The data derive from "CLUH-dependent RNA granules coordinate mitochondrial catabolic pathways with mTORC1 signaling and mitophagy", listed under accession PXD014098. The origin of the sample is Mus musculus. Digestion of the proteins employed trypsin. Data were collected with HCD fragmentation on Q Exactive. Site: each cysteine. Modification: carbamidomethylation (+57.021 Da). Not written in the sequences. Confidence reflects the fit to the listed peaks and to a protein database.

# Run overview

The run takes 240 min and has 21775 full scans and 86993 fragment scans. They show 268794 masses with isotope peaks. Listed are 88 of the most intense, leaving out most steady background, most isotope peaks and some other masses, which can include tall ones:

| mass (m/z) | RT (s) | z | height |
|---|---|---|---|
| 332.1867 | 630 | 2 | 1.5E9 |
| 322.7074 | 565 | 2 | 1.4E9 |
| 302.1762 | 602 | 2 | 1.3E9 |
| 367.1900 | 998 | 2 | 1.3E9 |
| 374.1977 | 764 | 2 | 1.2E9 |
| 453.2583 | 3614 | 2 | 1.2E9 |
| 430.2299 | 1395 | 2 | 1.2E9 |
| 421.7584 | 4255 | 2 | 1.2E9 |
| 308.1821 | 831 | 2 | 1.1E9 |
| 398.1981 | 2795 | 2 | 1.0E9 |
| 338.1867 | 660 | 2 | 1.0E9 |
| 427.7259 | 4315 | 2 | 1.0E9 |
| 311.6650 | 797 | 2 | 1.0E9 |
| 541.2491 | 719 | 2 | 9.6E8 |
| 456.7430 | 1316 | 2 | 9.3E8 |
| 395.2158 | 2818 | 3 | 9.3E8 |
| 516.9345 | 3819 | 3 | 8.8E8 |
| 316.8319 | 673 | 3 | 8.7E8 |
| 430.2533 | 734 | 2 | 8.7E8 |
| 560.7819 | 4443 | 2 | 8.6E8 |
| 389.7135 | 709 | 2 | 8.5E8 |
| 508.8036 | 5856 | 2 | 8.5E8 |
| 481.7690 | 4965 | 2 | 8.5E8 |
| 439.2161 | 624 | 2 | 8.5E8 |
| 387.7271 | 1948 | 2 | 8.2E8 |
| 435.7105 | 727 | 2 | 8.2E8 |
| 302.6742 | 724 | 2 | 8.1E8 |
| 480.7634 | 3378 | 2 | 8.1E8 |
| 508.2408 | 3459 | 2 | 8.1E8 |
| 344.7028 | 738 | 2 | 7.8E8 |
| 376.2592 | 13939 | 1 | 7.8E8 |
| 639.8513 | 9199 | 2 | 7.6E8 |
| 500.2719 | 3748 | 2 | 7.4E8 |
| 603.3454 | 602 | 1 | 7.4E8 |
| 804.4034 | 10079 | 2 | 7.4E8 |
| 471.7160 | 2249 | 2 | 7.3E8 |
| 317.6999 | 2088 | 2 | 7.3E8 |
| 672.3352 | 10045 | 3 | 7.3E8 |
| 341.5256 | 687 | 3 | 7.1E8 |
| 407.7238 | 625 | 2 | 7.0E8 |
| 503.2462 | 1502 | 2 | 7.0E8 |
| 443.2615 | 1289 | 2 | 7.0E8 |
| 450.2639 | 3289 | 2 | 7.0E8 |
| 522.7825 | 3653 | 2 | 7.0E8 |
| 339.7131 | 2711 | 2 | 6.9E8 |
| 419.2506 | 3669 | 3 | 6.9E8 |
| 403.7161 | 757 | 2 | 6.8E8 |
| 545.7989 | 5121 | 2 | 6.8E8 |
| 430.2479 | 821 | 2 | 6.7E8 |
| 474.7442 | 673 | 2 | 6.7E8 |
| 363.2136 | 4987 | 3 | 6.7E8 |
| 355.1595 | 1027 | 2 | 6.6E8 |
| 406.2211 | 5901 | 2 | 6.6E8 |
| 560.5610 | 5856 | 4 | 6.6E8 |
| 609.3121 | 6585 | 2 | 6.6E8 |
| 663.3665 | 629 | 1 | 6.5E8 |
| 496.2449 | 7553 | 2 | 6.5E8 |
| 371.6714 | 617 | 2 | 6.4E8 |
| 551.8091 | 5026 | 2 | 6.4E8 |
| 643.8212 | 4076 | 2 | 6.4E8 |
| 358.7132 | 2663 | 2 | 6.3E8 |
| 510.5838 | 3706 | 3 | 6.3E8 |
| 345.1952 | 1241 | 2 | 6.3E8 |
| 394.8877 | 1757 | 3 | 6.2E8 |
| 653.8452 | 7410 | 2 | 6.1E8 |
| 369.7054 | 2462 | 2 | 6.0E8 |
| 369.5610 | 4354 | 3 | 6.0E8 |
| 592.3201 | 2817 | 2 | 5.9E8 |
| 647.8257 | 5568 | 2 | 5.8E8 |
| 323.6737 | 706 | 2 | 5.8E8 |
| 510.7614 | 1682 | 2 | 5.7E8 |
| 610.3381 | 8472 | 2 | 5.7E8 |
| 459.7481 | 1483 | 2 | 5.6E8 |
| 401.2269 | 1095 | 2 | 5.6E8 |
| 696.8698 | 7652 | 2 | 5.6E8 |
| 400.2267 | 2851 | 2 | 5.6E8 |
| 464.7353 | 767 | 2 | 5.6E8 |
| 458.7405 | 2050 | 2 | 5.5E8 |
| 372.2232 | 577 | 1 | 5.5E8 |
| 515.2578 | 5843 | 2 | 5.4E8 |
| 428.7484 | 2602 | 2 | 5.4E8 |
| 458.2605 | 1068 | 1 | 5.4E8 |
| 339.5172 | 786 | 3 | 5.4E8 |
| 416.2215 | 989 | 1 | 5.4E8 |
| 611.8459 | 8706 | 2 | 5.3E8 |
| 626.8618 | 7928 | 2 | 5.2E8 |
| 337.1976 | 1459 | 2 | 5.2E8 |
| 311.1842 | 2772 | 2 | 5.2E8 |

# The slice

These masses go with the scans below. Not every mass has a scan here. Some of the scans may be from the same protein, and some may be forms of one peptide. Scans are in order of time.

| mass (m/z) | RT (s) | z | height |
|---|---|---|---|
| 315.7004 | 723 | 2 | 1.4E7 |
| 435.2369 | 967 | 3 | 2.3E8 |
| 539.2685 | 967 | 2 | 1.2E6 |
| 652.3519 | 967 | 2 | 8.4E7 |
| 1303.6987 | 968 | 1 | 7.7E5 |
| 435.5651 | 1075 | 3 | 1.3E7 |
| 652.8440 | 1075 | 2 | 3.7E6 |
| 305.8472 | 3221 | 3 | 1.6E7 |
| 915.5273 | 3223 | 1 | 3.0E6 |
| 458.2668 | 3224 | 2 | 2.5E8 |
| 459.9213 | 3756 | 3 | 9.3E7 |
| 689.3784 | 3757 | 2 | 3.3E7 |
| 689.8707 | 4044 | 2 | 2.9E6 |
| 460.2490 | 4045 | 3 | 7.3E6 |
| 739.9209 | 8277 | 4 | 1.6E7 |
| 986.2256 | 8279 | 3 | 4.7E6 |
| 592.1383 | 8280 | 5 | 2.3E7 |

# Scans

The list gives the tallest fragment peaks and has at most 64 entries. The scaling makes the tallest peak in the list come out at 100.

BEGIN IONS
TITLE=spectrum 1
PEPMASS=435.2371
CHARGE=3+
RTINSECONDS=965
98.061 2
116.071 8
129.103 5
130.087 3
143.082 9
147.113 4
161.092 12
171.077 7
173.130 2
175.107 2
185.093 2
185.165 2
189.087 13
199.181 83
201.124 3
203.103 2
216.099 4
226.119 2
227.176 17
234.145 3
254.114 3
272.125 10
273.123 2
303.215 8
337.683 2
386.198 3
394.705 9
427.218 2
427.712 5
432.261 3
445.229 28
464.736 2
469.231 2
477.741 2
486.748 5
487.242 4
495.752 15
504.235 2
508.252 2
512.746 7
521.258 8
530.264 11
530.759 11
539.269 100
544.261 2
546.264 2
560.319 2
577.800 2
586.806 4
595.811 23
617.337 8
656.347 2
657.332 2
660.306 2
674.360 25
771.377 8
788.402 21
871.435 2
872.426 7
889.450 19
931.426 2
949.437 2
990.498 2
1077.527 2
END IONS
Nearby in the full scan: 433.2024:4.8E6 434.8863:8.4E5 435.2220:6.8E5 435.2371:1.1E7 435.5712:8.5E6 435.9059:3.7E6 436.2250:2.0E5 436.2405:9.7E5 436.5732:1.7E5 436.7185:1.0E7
What it could be: {"IISTTNGGQERK": "confident"}
From: Amine oxidase [flavin-containing] B (Maob, Q8BW75)
Peak annotations:
mz,ion
129.103,y1-H2O
130.087,y1-NH3
147.113,y1
161.092,ST-CO internal
171.077,ST-H2O internal
173.130,IS-CO internal
175.107,TT-CO internal
185.093,TT-H2O internal
189.087,ST internal
199.181,a2
201.124,IS internal
203.103,TT internal
216.099,TN internal
227.176,b2
303.215,y2
337.683,y6 2+
394.705,y7 2+
432.261,y3
445.229,y8 2+
486.748,y9-H2O 2+
487.242,y9-NH3 2+
495.752,y9 2+
530.264,y10-H2O 2+
530.759,y10-NH3 2+
539.269,y10 2+
560.319,y4
586.806,y11-H2O 2+
595.811,y11 2+
617.337,y5
656.347,y6-H2O
657.332,y6-NH3
674.360,y6
771.377,y7-NH3
788.402,y7
871.435,y8-H2O
872.426,y8-NH3
889.450,y8
990.498,y9
1077.527,y10

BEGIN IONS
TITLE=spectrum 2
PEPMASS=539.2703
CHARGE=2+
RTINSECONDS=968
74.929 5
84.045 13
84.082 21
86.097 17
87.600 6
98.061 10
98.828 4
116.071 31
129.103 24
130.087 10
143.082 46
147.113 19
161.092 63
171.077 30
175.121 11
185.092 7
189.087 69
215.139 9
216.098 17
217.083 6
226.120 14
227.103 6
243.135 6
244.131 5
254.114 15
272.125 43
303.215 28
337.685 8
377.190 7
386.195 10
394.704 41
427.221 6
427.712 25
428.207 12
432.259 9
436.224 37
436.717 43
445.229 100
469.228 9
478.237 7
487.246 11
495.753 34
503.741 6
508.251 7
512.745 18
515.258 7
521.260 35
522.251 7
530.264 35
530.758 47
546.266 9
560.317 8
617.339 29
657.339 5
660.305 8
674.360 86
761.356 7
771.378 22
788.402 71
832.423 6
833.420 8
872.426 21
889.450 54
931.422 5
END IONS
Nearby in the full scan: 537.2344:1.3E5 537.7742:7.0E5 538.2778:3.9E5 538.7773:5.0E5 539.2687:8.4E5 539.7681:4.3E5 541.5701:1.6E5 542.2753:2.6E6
Relative to scan 1, the neutral mass is about 226.16 Da lighter. The two peak together, so the shorter may have broken off the longer in the ion source. Recurring here: scan 1's y5, y6, y6 2+, y7, y7 2+, y8, y8 2+ and y9 2+.
What it could be: {"STTNGGQERK": "confident"}
From: Amine oxidase [flavin-containing] B (Maob, Q8BW75)
Peak annotations:
mz,ion
84.045,imm. E-H2O
84.082,imm. K-NH3
129.103,y1-H2O
130.087,y1-NH3
147.113,y1
161.092,a2
171.077,b2-H2O
189.087,b2
216.098,TN internal
272.125,b3-H2O
303.215,y2
337.685,y6 2+
386.195,y7-NH3 2+
394.704,y7 2+
432.259,y3
436.224,y8-H2O 2+
436.717,y8-NH3 2+
445.229,y8 2+
495.753,y9 2+
530.264,p-H2O 2+
530.758,p-NH3 2+
560.317,y4
617.339,y5
657.339,y6-NH3
674.360,y6
771.378,y7-NH3
788.402,y7
872.426,y8-NH3
889.450,y8
931.422,b9

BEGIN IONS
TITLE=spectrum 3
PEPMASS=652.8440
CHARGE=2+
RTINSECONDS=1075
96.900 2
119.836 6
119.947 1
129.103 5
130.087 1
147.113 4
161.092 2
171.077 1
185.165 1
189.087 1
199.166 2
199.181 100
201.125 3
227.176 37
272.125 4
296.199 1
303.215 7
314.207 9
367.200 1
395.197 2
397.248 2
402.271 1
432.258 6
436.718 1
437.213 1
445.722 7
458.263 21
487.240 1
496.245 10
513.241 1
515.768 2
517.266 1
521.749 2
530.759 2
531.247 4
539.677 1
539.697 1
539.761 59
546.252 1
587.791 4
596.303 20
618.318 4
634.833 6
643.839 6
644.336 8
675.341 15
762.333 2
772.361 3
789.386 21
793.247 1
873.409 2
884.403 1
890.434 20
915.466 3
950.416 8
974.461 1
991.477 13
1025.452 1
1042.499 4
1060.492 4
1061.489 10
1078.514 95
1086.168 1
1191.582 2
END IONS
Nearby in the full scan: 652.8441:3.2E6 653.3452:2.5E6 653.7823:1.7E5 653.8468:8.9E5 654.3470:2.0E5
Relative to scan 1, the neutral mass is about 0.98 Da heavier. The peaks in common include that scan's b2, y1, y2 and y3. Moved by the same mass, divided by the ion's charge: scan 1's y5 to 618.318, y6 to 675.341, y7 to 789.386, y7 2+ to 395.197, y8 to 890.434.
What it could be: {"IISTTNGGQ[Deamidated]ERK": "confident"}
From: Amine oxidase [flavin-containing] B (Maob, Q8BW75)
Peak annotations:
mz,ion
129.103,y1-H2O
130.087,y1-NH3
147.113,y1
161.092,ST-CO internal
171.077,ST-H2O internal
189.087,ST internal
199.181,a2
201.125,IS internal
227.176,b2
296.199,b3-H2O
303.215,y2
314.207,b3
395.197,y7 2+
397.248,b4-H2O
432.258,y3
436.718,y8-H2O 2+
445.722,y8 2+
487.240,y9-H2O 2+
496.245,y9 2+
530.759,y10-H2O 2+
531.247,y10-NH3 2+
539.761,y10 2+
587.791,y11-NH3 2+
596.303,y11 2+
618.318,y5
643.839,p-H2O 2+
644.336,p-NH3 2+
675.341,y6
772.361,y7-NH3
789.386,y7
873.409,y8-NH3
890.434,y8
974.461,y9-NH3
991.477,y9
1061.489,y10-NH3
1078.514,y10

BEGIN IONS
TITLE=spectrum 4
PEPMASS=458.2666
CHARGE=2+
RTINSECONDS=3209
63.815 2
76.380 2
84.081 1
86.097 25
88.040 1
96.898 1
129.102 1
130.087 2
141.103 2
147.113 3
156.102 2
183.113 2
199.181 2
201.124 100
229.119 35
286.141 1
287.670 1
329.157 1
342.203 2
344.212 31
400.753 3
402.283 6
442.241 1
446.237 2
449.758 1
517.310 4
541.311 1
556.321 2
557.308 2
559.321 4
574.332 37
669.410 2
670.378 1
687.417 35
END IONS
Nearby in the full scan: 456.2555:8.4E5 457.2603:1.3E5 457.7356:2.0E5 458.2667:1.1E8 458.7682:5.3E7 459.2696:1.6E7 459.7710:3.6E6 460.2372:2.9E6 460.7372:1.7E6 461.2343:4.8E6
What it could be: {"DILGDRVK": "confident"}
From: Amine oxidase [flavin-containing] B (Maob, Q8BW75)
Peak annotations:
mz,ion
84.081,imm. K-NH3
86.097,imm. L/I
88.040,a1
129.102,y1-H2O
130.087,y1-NH3
147.113,y1
201.124,a2
229.119,b2
286.141,LGD internal
287.670,y5 2+
329.157,GDR internal
342.203,b3
344.212,y6 2+
400.753,y7 2+
402.283,y3
442.241,LGDR internal
449.758,p-NH3 2+
517.310,y4
556.321,y5-H2O
557.308,y5-NH3
574.332,y5
669.410,y6-H2O
687.417,y6

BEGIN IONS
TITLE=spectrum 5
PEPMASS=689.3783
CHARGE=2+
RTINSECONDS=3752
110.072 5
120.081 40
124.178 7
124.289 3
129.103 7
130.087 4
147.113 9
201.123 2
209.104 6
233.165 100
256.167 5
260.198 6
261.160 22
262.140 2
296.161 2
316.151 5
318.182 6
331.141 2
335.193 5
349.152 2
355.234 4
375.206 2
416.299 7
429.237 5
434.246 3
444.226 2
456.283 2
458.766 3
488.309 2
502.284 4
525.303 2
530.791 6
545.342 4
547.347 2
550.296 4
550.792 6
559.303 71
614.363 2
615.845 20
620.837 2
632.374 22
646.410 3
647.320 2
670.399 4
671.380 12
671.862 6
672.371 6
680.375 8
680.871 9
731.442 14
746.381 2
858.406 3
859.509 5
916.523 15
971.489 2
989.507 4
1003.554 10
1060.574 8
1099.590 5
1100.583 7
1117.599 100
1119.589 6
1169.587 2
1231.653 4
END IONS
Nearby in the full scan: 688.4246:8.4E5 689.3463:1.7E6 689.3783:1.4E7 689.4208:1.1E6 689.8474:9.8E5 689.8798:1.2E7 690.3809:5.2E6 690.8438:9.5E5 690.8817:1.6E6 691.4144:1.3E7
What it could be: {"FIGGSGQVSERIK": "confident"}
From: Amine oxidase [flavin-containing] B (Maob, Q8BW75)
Peak annotations:
mz,ion
120.081,imm. F
129.103,y1-H2O
130.087,y1-NH3
147.113,y1
233.165,a2
260.198,y2
261.160,b2
316.151,VSE internal
318.182,b3
375.206,b4
416.299,y3
444.226,b5-H2O
458.766,y8 2+
502.284,y9 2+
530.791,y10 2+
545.342,y4
550.296,y11-H2O 2+
550.792,y11-NH3 2+
559.303,y11 2+
614.363,y5-H2O
615.845,y12 2+
632.374,y5
647.320,b7
680.375,p-H2O 2+
680.871,p-NH3 2+
731.442,y6
746.381,b8
859.509,y7
916.523,y8
1003.554,y9
1060.574,y10
1099.590,y11-H2O
1117.599,y11
1231.653,b12

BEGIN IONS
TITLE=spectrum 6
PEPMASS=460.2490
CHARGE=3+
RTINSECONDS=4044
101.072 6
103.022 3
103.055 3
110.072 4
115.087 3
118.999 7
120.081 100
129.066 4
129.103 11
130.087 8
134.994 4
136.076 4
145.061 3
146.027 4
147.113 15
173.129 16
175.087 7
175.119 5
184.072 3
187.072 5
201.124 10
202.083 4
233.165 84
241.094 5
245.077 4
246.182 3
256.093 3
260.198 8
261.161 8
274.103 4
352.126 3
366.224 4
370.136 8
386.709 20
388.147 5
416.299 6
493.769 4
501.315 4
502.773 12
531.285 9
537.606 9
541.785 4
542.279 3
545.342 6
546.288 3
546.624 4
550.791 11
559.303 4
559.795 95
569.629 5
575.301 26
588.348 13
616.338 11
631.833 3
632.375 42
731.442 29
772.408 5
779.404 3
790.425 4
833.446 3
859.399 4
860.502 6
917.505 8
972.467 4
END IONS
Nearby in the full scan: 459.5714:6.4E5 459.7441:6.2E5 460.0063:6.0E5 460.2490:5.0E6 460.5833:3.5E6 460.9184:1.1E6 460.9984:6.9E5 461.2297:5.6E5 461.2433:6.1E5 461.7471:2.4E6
Relative to scan 5, the neutral mass is about 0.98 Da heavier. Recurring here: that scan's b2, y1, y2, y3, y4, y5 and y6. Shifted by that mass, divided by the ion's charge: that scan's y8 to 917.505, y9 2+ to 502.773, y10 2+ to 531.285, y11 2+ to 559.795, y12 2+ to 616.338.
What it could be: {"FIGGSGQ[Deamidated]VSERIK": "confident"}
From: Amine oxidase [flavin-containing] B (Maob, Q8BW75)
Peak annotations:
mz,ion
120.081,imm. F
129.103,y1-H2O
130.087,y1-NH3
145.061,GS internal
147.113,y1
184.072,GGS-H2O internal
187.072,GQ[Deamidated] internal
202.083,GGS internal
233.165,a2
256.093,SGQ[Deamidated]-H2O internal
260.198,y2
261.161,b2
274.103,SGQ[Deamidated] internal
366.224,y6 2+
416.299,y3
493.769,y9-H2O 2+
502.773,y9 2+
531.285,y10 2+
545.342,y4
550.791,y11-H2O 2+
559.795,y11 2+
616.338,y12 2+
632.375,y5
731.442,y6
917.505,y8

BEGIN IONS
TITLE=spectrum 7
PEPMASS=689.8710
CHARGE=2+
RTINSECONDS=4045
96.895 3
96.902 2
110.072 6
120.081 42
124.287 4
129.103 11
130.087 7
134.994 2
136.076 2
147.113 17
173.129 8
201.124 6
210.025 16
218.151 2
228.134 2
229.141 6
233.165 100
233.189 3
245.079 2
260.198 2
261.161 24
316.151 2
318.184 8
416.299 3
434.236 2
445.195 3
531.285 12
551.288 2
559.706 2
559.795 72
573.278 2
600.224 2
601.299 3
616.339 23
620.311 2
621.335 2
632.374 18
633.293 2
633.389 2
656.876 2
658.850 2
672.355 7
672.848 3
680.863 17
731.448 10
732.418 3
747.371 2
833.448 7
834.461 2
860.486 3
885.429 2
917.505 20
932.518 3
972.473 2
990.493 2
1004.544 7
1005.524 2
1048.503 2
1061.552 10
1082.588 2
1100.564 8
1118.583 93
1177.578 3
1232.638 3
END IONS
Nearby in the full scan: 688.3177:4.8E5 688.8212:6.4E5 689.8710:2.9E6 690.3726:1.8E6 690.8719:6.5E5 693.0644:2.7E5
Same neutral mass as scan 6, at another charge and at about the same time. Recurring here: that scan's y2, y3, y5, y6, y8, y10 2+, y11 2+ and y12 2+.
What it could be: {"FIGGSGQ[Deamidated]VSERIK": "confident"}
From: Amine oxidase [flavin-containing] B (Maob, Q8BW75)
Peak annotations:
mz,ion
120.081,imm. F
129.103,y1-H2O
130.087,y1-NH3
147.113,y1
228.134,IGG internal
233.165,a2
260.198,y2
261.161,b2
316.151,Q[Deamidated]VS internal
318.184,b3
416.299,y3
445.195,Q[Deamidated]VSE internal
531.285,y10 2+
551.288,y11-NH3 2+
559.795,y11 2+
616.339,y12 2+
632.374,y5
680.863,p-H2O 2+
731.448,y6
747.371,b8
860.486,y7
917.505,y8
1004.544,y9
1100.564,y11-H2O
1118.583,y11
1232.638,b12

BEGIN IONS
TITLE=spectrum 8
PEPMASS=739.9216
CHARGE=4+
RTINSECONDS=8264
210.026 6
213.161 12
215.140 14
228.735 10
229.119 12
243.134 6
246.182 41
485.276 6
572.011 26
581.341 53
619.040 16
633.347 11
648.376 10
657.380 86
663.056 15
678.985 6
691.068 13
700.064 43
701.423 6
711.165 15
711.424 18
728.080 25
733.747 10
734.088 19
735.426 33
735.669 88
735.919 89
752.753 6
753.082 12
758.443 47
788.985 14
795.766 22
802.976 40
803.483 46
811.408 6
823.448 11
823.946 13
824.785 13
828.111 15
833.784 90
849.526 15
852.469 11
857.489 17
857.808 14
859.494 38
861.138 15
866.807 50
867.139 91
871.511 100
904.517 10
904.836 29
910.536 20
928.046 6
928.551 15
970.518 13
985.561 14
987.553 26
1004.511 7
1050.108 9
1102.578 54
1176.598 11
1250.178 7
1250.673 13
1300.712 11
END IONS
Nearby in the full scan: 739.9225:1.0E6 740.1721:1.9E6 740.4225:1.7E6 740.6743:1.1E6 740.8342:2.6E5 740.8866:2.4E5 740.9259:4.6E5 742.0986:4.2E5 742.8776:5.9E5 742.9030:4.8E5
What it could be: {"DILGDRVKLERPVIHIDQTGENVIVK": "confident"}
From: Amine oxidase [flavin-containing] B (Maob, Q8BW75)
Peak annotations:
mz,ion
213.161,VI internal
215.140,LE-CO internal
229.119,b2
243.134,LE internal
246.182,y2
485.276,y9-H2O 2+
581.341,b15 3+
619.040,b16 3+
648.376,b11 2+
657.380,b17 3+
700.064,b18 3+
701.423,y6
711.165,y25 4+
733.747,b19 3+
734.088,b19 3+ iso1
735.426,p-H2O 4+
735.669,p-NH3 4+
735.919,p-NH3 4+ iso1
752.753,b20 3+
753.082,b20 3+ iso1
758.443,y7
795.766,b21 3+
802.976,b14 2+
803.483,b14 2+ iso1
833.784,b22 3+
859.494,y8
866.807,b23 3+
867.139,b23 3+ iso1
871.511,b15 2+
904.517,b24 3+
928.046,b16 2+
970.518,y9-NH3
985.561,b17 2+
987.553,y9
1102.578,y10
1250.178,b22 2+
1250.673,b22 2+ iso1

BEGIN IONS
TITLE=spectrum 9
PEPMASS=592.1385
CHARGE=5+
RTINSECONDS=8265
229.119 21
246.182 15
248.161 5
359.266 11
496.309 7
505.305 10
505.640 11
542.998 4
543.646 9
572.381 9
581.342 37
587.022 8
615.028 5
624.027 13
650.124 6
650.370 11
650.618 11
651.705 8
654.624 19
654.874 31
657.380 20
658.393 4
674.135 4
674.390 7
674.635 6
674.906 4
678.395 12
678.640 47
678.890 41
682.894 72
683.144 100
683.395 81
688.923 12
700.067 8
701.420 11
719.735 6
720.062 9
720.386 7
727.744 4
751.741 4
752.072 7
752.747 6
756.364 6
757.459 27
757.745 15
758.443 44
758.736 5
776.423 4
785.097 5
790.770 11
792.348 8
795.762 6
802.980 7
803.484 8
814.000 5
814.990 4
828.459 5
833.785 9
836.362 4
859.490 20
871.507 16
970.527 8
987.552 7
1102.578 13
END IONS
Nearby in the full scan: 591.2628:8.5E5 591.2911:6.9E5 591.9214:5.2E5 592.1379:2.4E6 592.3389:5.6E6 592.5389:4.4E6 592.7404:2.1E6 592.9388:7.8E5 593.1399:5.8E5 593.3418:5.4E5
Same neutral mass as scan 8, at another charge and at about the same time. The peaks in common include that scan's b21 3+, b22 3+, y2, y6, y7, y8, y9 and y10.
What it could be: {"DILGDRVKLERPVIHIDQTGENVIVK": "probable"}
From: Amine oxidase [flavin-containing] B (Maob, Q8BW75)
Peak annotations:
mz,ion
229.119,b2
246.182,y2
359.266,y3
572.381,y5
581.342,b15 3+
657.380,b17 3+
700.067,b18 3+
701.420,y6
758.443,y7
795.762,b21 3+
802.980,b14 2+
803.484,b14 2+ iso1
833.785,b22 3+
859.490,y8
871.507,b15 2+
970.527,y9-NH3
987.552,y9
1102.578,y10

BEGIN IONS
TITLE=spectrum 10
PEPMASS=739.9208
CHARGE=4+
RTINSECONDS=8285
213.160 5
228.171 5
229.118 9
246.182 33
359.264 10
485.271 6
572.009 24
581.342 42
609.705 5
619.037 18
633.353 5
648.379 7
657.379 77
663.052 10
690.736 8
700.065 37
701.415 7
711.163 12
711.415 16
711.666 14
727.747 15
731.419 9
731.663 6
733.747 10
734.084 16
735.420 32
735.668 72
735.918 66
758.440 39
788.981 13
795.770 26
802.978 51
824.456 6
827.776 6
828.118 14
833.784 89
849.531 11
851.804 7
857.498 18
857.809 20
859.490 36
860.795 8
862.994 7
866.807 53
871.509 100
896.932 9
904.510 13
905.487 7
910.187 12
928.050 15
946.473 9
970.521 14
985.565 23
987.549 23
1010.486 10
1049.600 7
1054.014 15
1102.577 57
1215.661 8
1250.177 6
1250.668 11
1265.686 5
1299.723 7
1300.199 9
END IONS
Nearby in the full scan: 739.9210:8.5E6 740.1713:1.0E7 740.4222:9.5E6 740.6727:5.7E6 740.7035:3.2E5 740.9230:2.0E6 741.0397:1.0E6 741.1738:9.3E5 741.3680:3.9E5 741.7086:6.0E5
The same neutral mass as scan 9, in a different charge state and at about the same time. Shared peaks include scan 9's b22 3+, y2, y3, y6, y7, y8, y9 and y10.
What it could be: {"DILGDRVKLERPVIHIDQTGENVIVK": "confident"}
From: Amine oxidase [flavin-containing] B (Maob, Q8BW75)
Peak annotations:
mz,ion
213.160,VI internal
228.171,y2-H2O
229.118,b2
246.182,y2
359.264,y3
485.271,y9-H2O 2+
581.342,b15 3+
619.037,b16 3+
648.379,b11 2+
657.379,b17 3+
700.065,b18 3+
701.415,y6
711.163,y25 4+
711.415,y25 4+ iso1
711.666,y25 4+ iso2
733.747,b19 3+
734.084,b19 3+ iso1
735.420,p-H2O 4+
735.668,p-NH3 4+
735.918,p-NH3 4+ iso1
758.440,y7
795.770,b21 3+
802.978,b14 2+
833.784,b22 3+
859.490,y8
862.994,b15-NH3 2+
866.807,b23 3+
871.509,b15 2+
904.510,b24 3+
910.187,y24 3+
928.050,b16 2+
970.521,y9-NH3
985.565,b17 2+
987.549,y9
1049.600,b18 2+
1102.577,y10
1215.661,y11
1250.177,b22 2+
1250.668,b22 2+ iso1

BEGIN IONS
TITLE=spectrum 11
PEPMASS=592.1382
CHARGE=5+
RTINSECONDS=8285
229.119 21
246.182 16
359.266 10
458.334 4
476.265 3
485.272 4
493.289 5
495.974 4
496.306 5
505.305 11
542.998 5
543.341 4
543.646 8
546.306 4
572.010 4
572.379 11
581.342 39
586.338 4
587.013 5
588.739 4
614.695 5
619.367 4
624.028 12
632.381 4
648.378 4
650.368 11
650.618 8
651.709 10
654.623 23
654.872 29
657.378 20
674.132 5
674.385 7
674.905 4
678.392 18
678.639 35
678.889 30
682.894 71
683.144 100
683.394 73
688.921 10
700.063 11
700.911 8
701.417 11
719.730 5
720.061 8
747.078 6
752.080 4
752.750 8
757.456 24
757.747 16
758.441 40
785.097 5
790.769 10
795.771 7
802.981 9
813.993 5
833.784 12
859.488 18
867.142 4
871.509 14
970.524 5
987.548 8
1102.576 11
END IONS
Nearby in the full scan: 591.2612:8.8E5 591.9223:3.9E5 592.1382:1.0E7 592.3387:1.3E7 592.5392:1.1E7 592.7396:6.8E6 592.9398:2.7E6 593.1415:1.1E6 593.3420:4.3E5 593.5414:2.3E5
The same neutral mass as scan 10, at another charge and at about the same time. Shared peaks include scan 10's b22 3+, y2, y3, y6, y7, y8, y9 and y10.
What it could be: {"DILGDRVKLERPVIHIDQTGENVIVK": "confident"}
From: Amine oxidase [flavin-containing] B (Maob, Q8BW75)
Peak annotations:
mz,ion
229.119,b2
246.182,y2
359.266,y3
458.334,y4
485.272,y9-H2O 2+
572.379,y5
581.342,b15 3+
588.739,p-NH3 5+
648.378,b11 2+
657.378,b17 3+
700.063,b18 3+
701.417,y6
752.750,b20 3+
758.441,y7
795.771,b21 3+
802.981,b14 2+
833.784,b22 3+
859.488,y8
871.509,b15 2+
970.524,y9-NH3
987.548,y9
1102.576,y10

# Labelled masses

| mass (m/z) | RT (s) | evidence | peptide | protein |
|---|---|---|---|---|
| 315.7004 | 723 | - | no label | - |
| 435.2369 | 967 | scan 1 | IISTTNGGQERK | Maob |
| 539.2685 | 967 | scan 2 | STTNGGQERK | Maob |
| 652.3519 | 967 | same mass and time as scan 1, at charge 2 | IISTTNGGQERK | Maob |
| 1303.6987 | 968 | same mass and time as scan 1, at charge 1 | IISTTNGGQERK | Maob |
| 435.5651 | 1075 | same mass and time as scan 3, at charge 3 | IISTTNGGQ[Deamidated]ERK | Maob |
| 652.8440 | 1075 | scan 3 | IISTTNGGQ[Deamidated]ERK | Maob |
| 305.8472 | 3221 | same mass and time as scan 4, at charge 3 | DILGDRVK | Maob |
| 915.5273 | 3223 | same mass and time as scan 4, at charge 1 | DILGDRVK | Maob |
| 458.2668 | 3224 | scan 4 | DILGDRVK | Maob |
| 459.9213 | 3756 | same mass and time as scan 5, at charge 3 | FIGGSGQVSERIK | Maob |
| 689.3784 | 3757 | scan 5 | FIGGSGQVSERIK | Maob |
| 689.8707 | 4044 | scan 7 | FIGGSGQ[Deamidated]VSERIK | Maob |
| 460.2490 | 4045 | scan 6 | FIGGSGQ[Deamidated]VSERIK | Maob |
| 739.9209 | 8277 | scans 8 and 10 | DILGDRVKLERPVIHIDQTGENVIVK | Maob |
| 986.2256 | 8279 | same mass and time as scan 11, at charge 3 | DILGDRVKLERPVIHIDQTGENVIVK | Maob |
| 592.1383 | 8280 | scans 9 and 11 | DILGDRVKLERPVIHIDQTGENVIVK | Maob |

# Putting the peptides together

- Scans 1, 2, 3, 4, 5, 6, 7, 8, 9, 10 and 11: 5 peptides of Amine oxidase [flavin-containing] B (Maob, Q8BW75). These scans cover residues 198-248 of its 520 residues.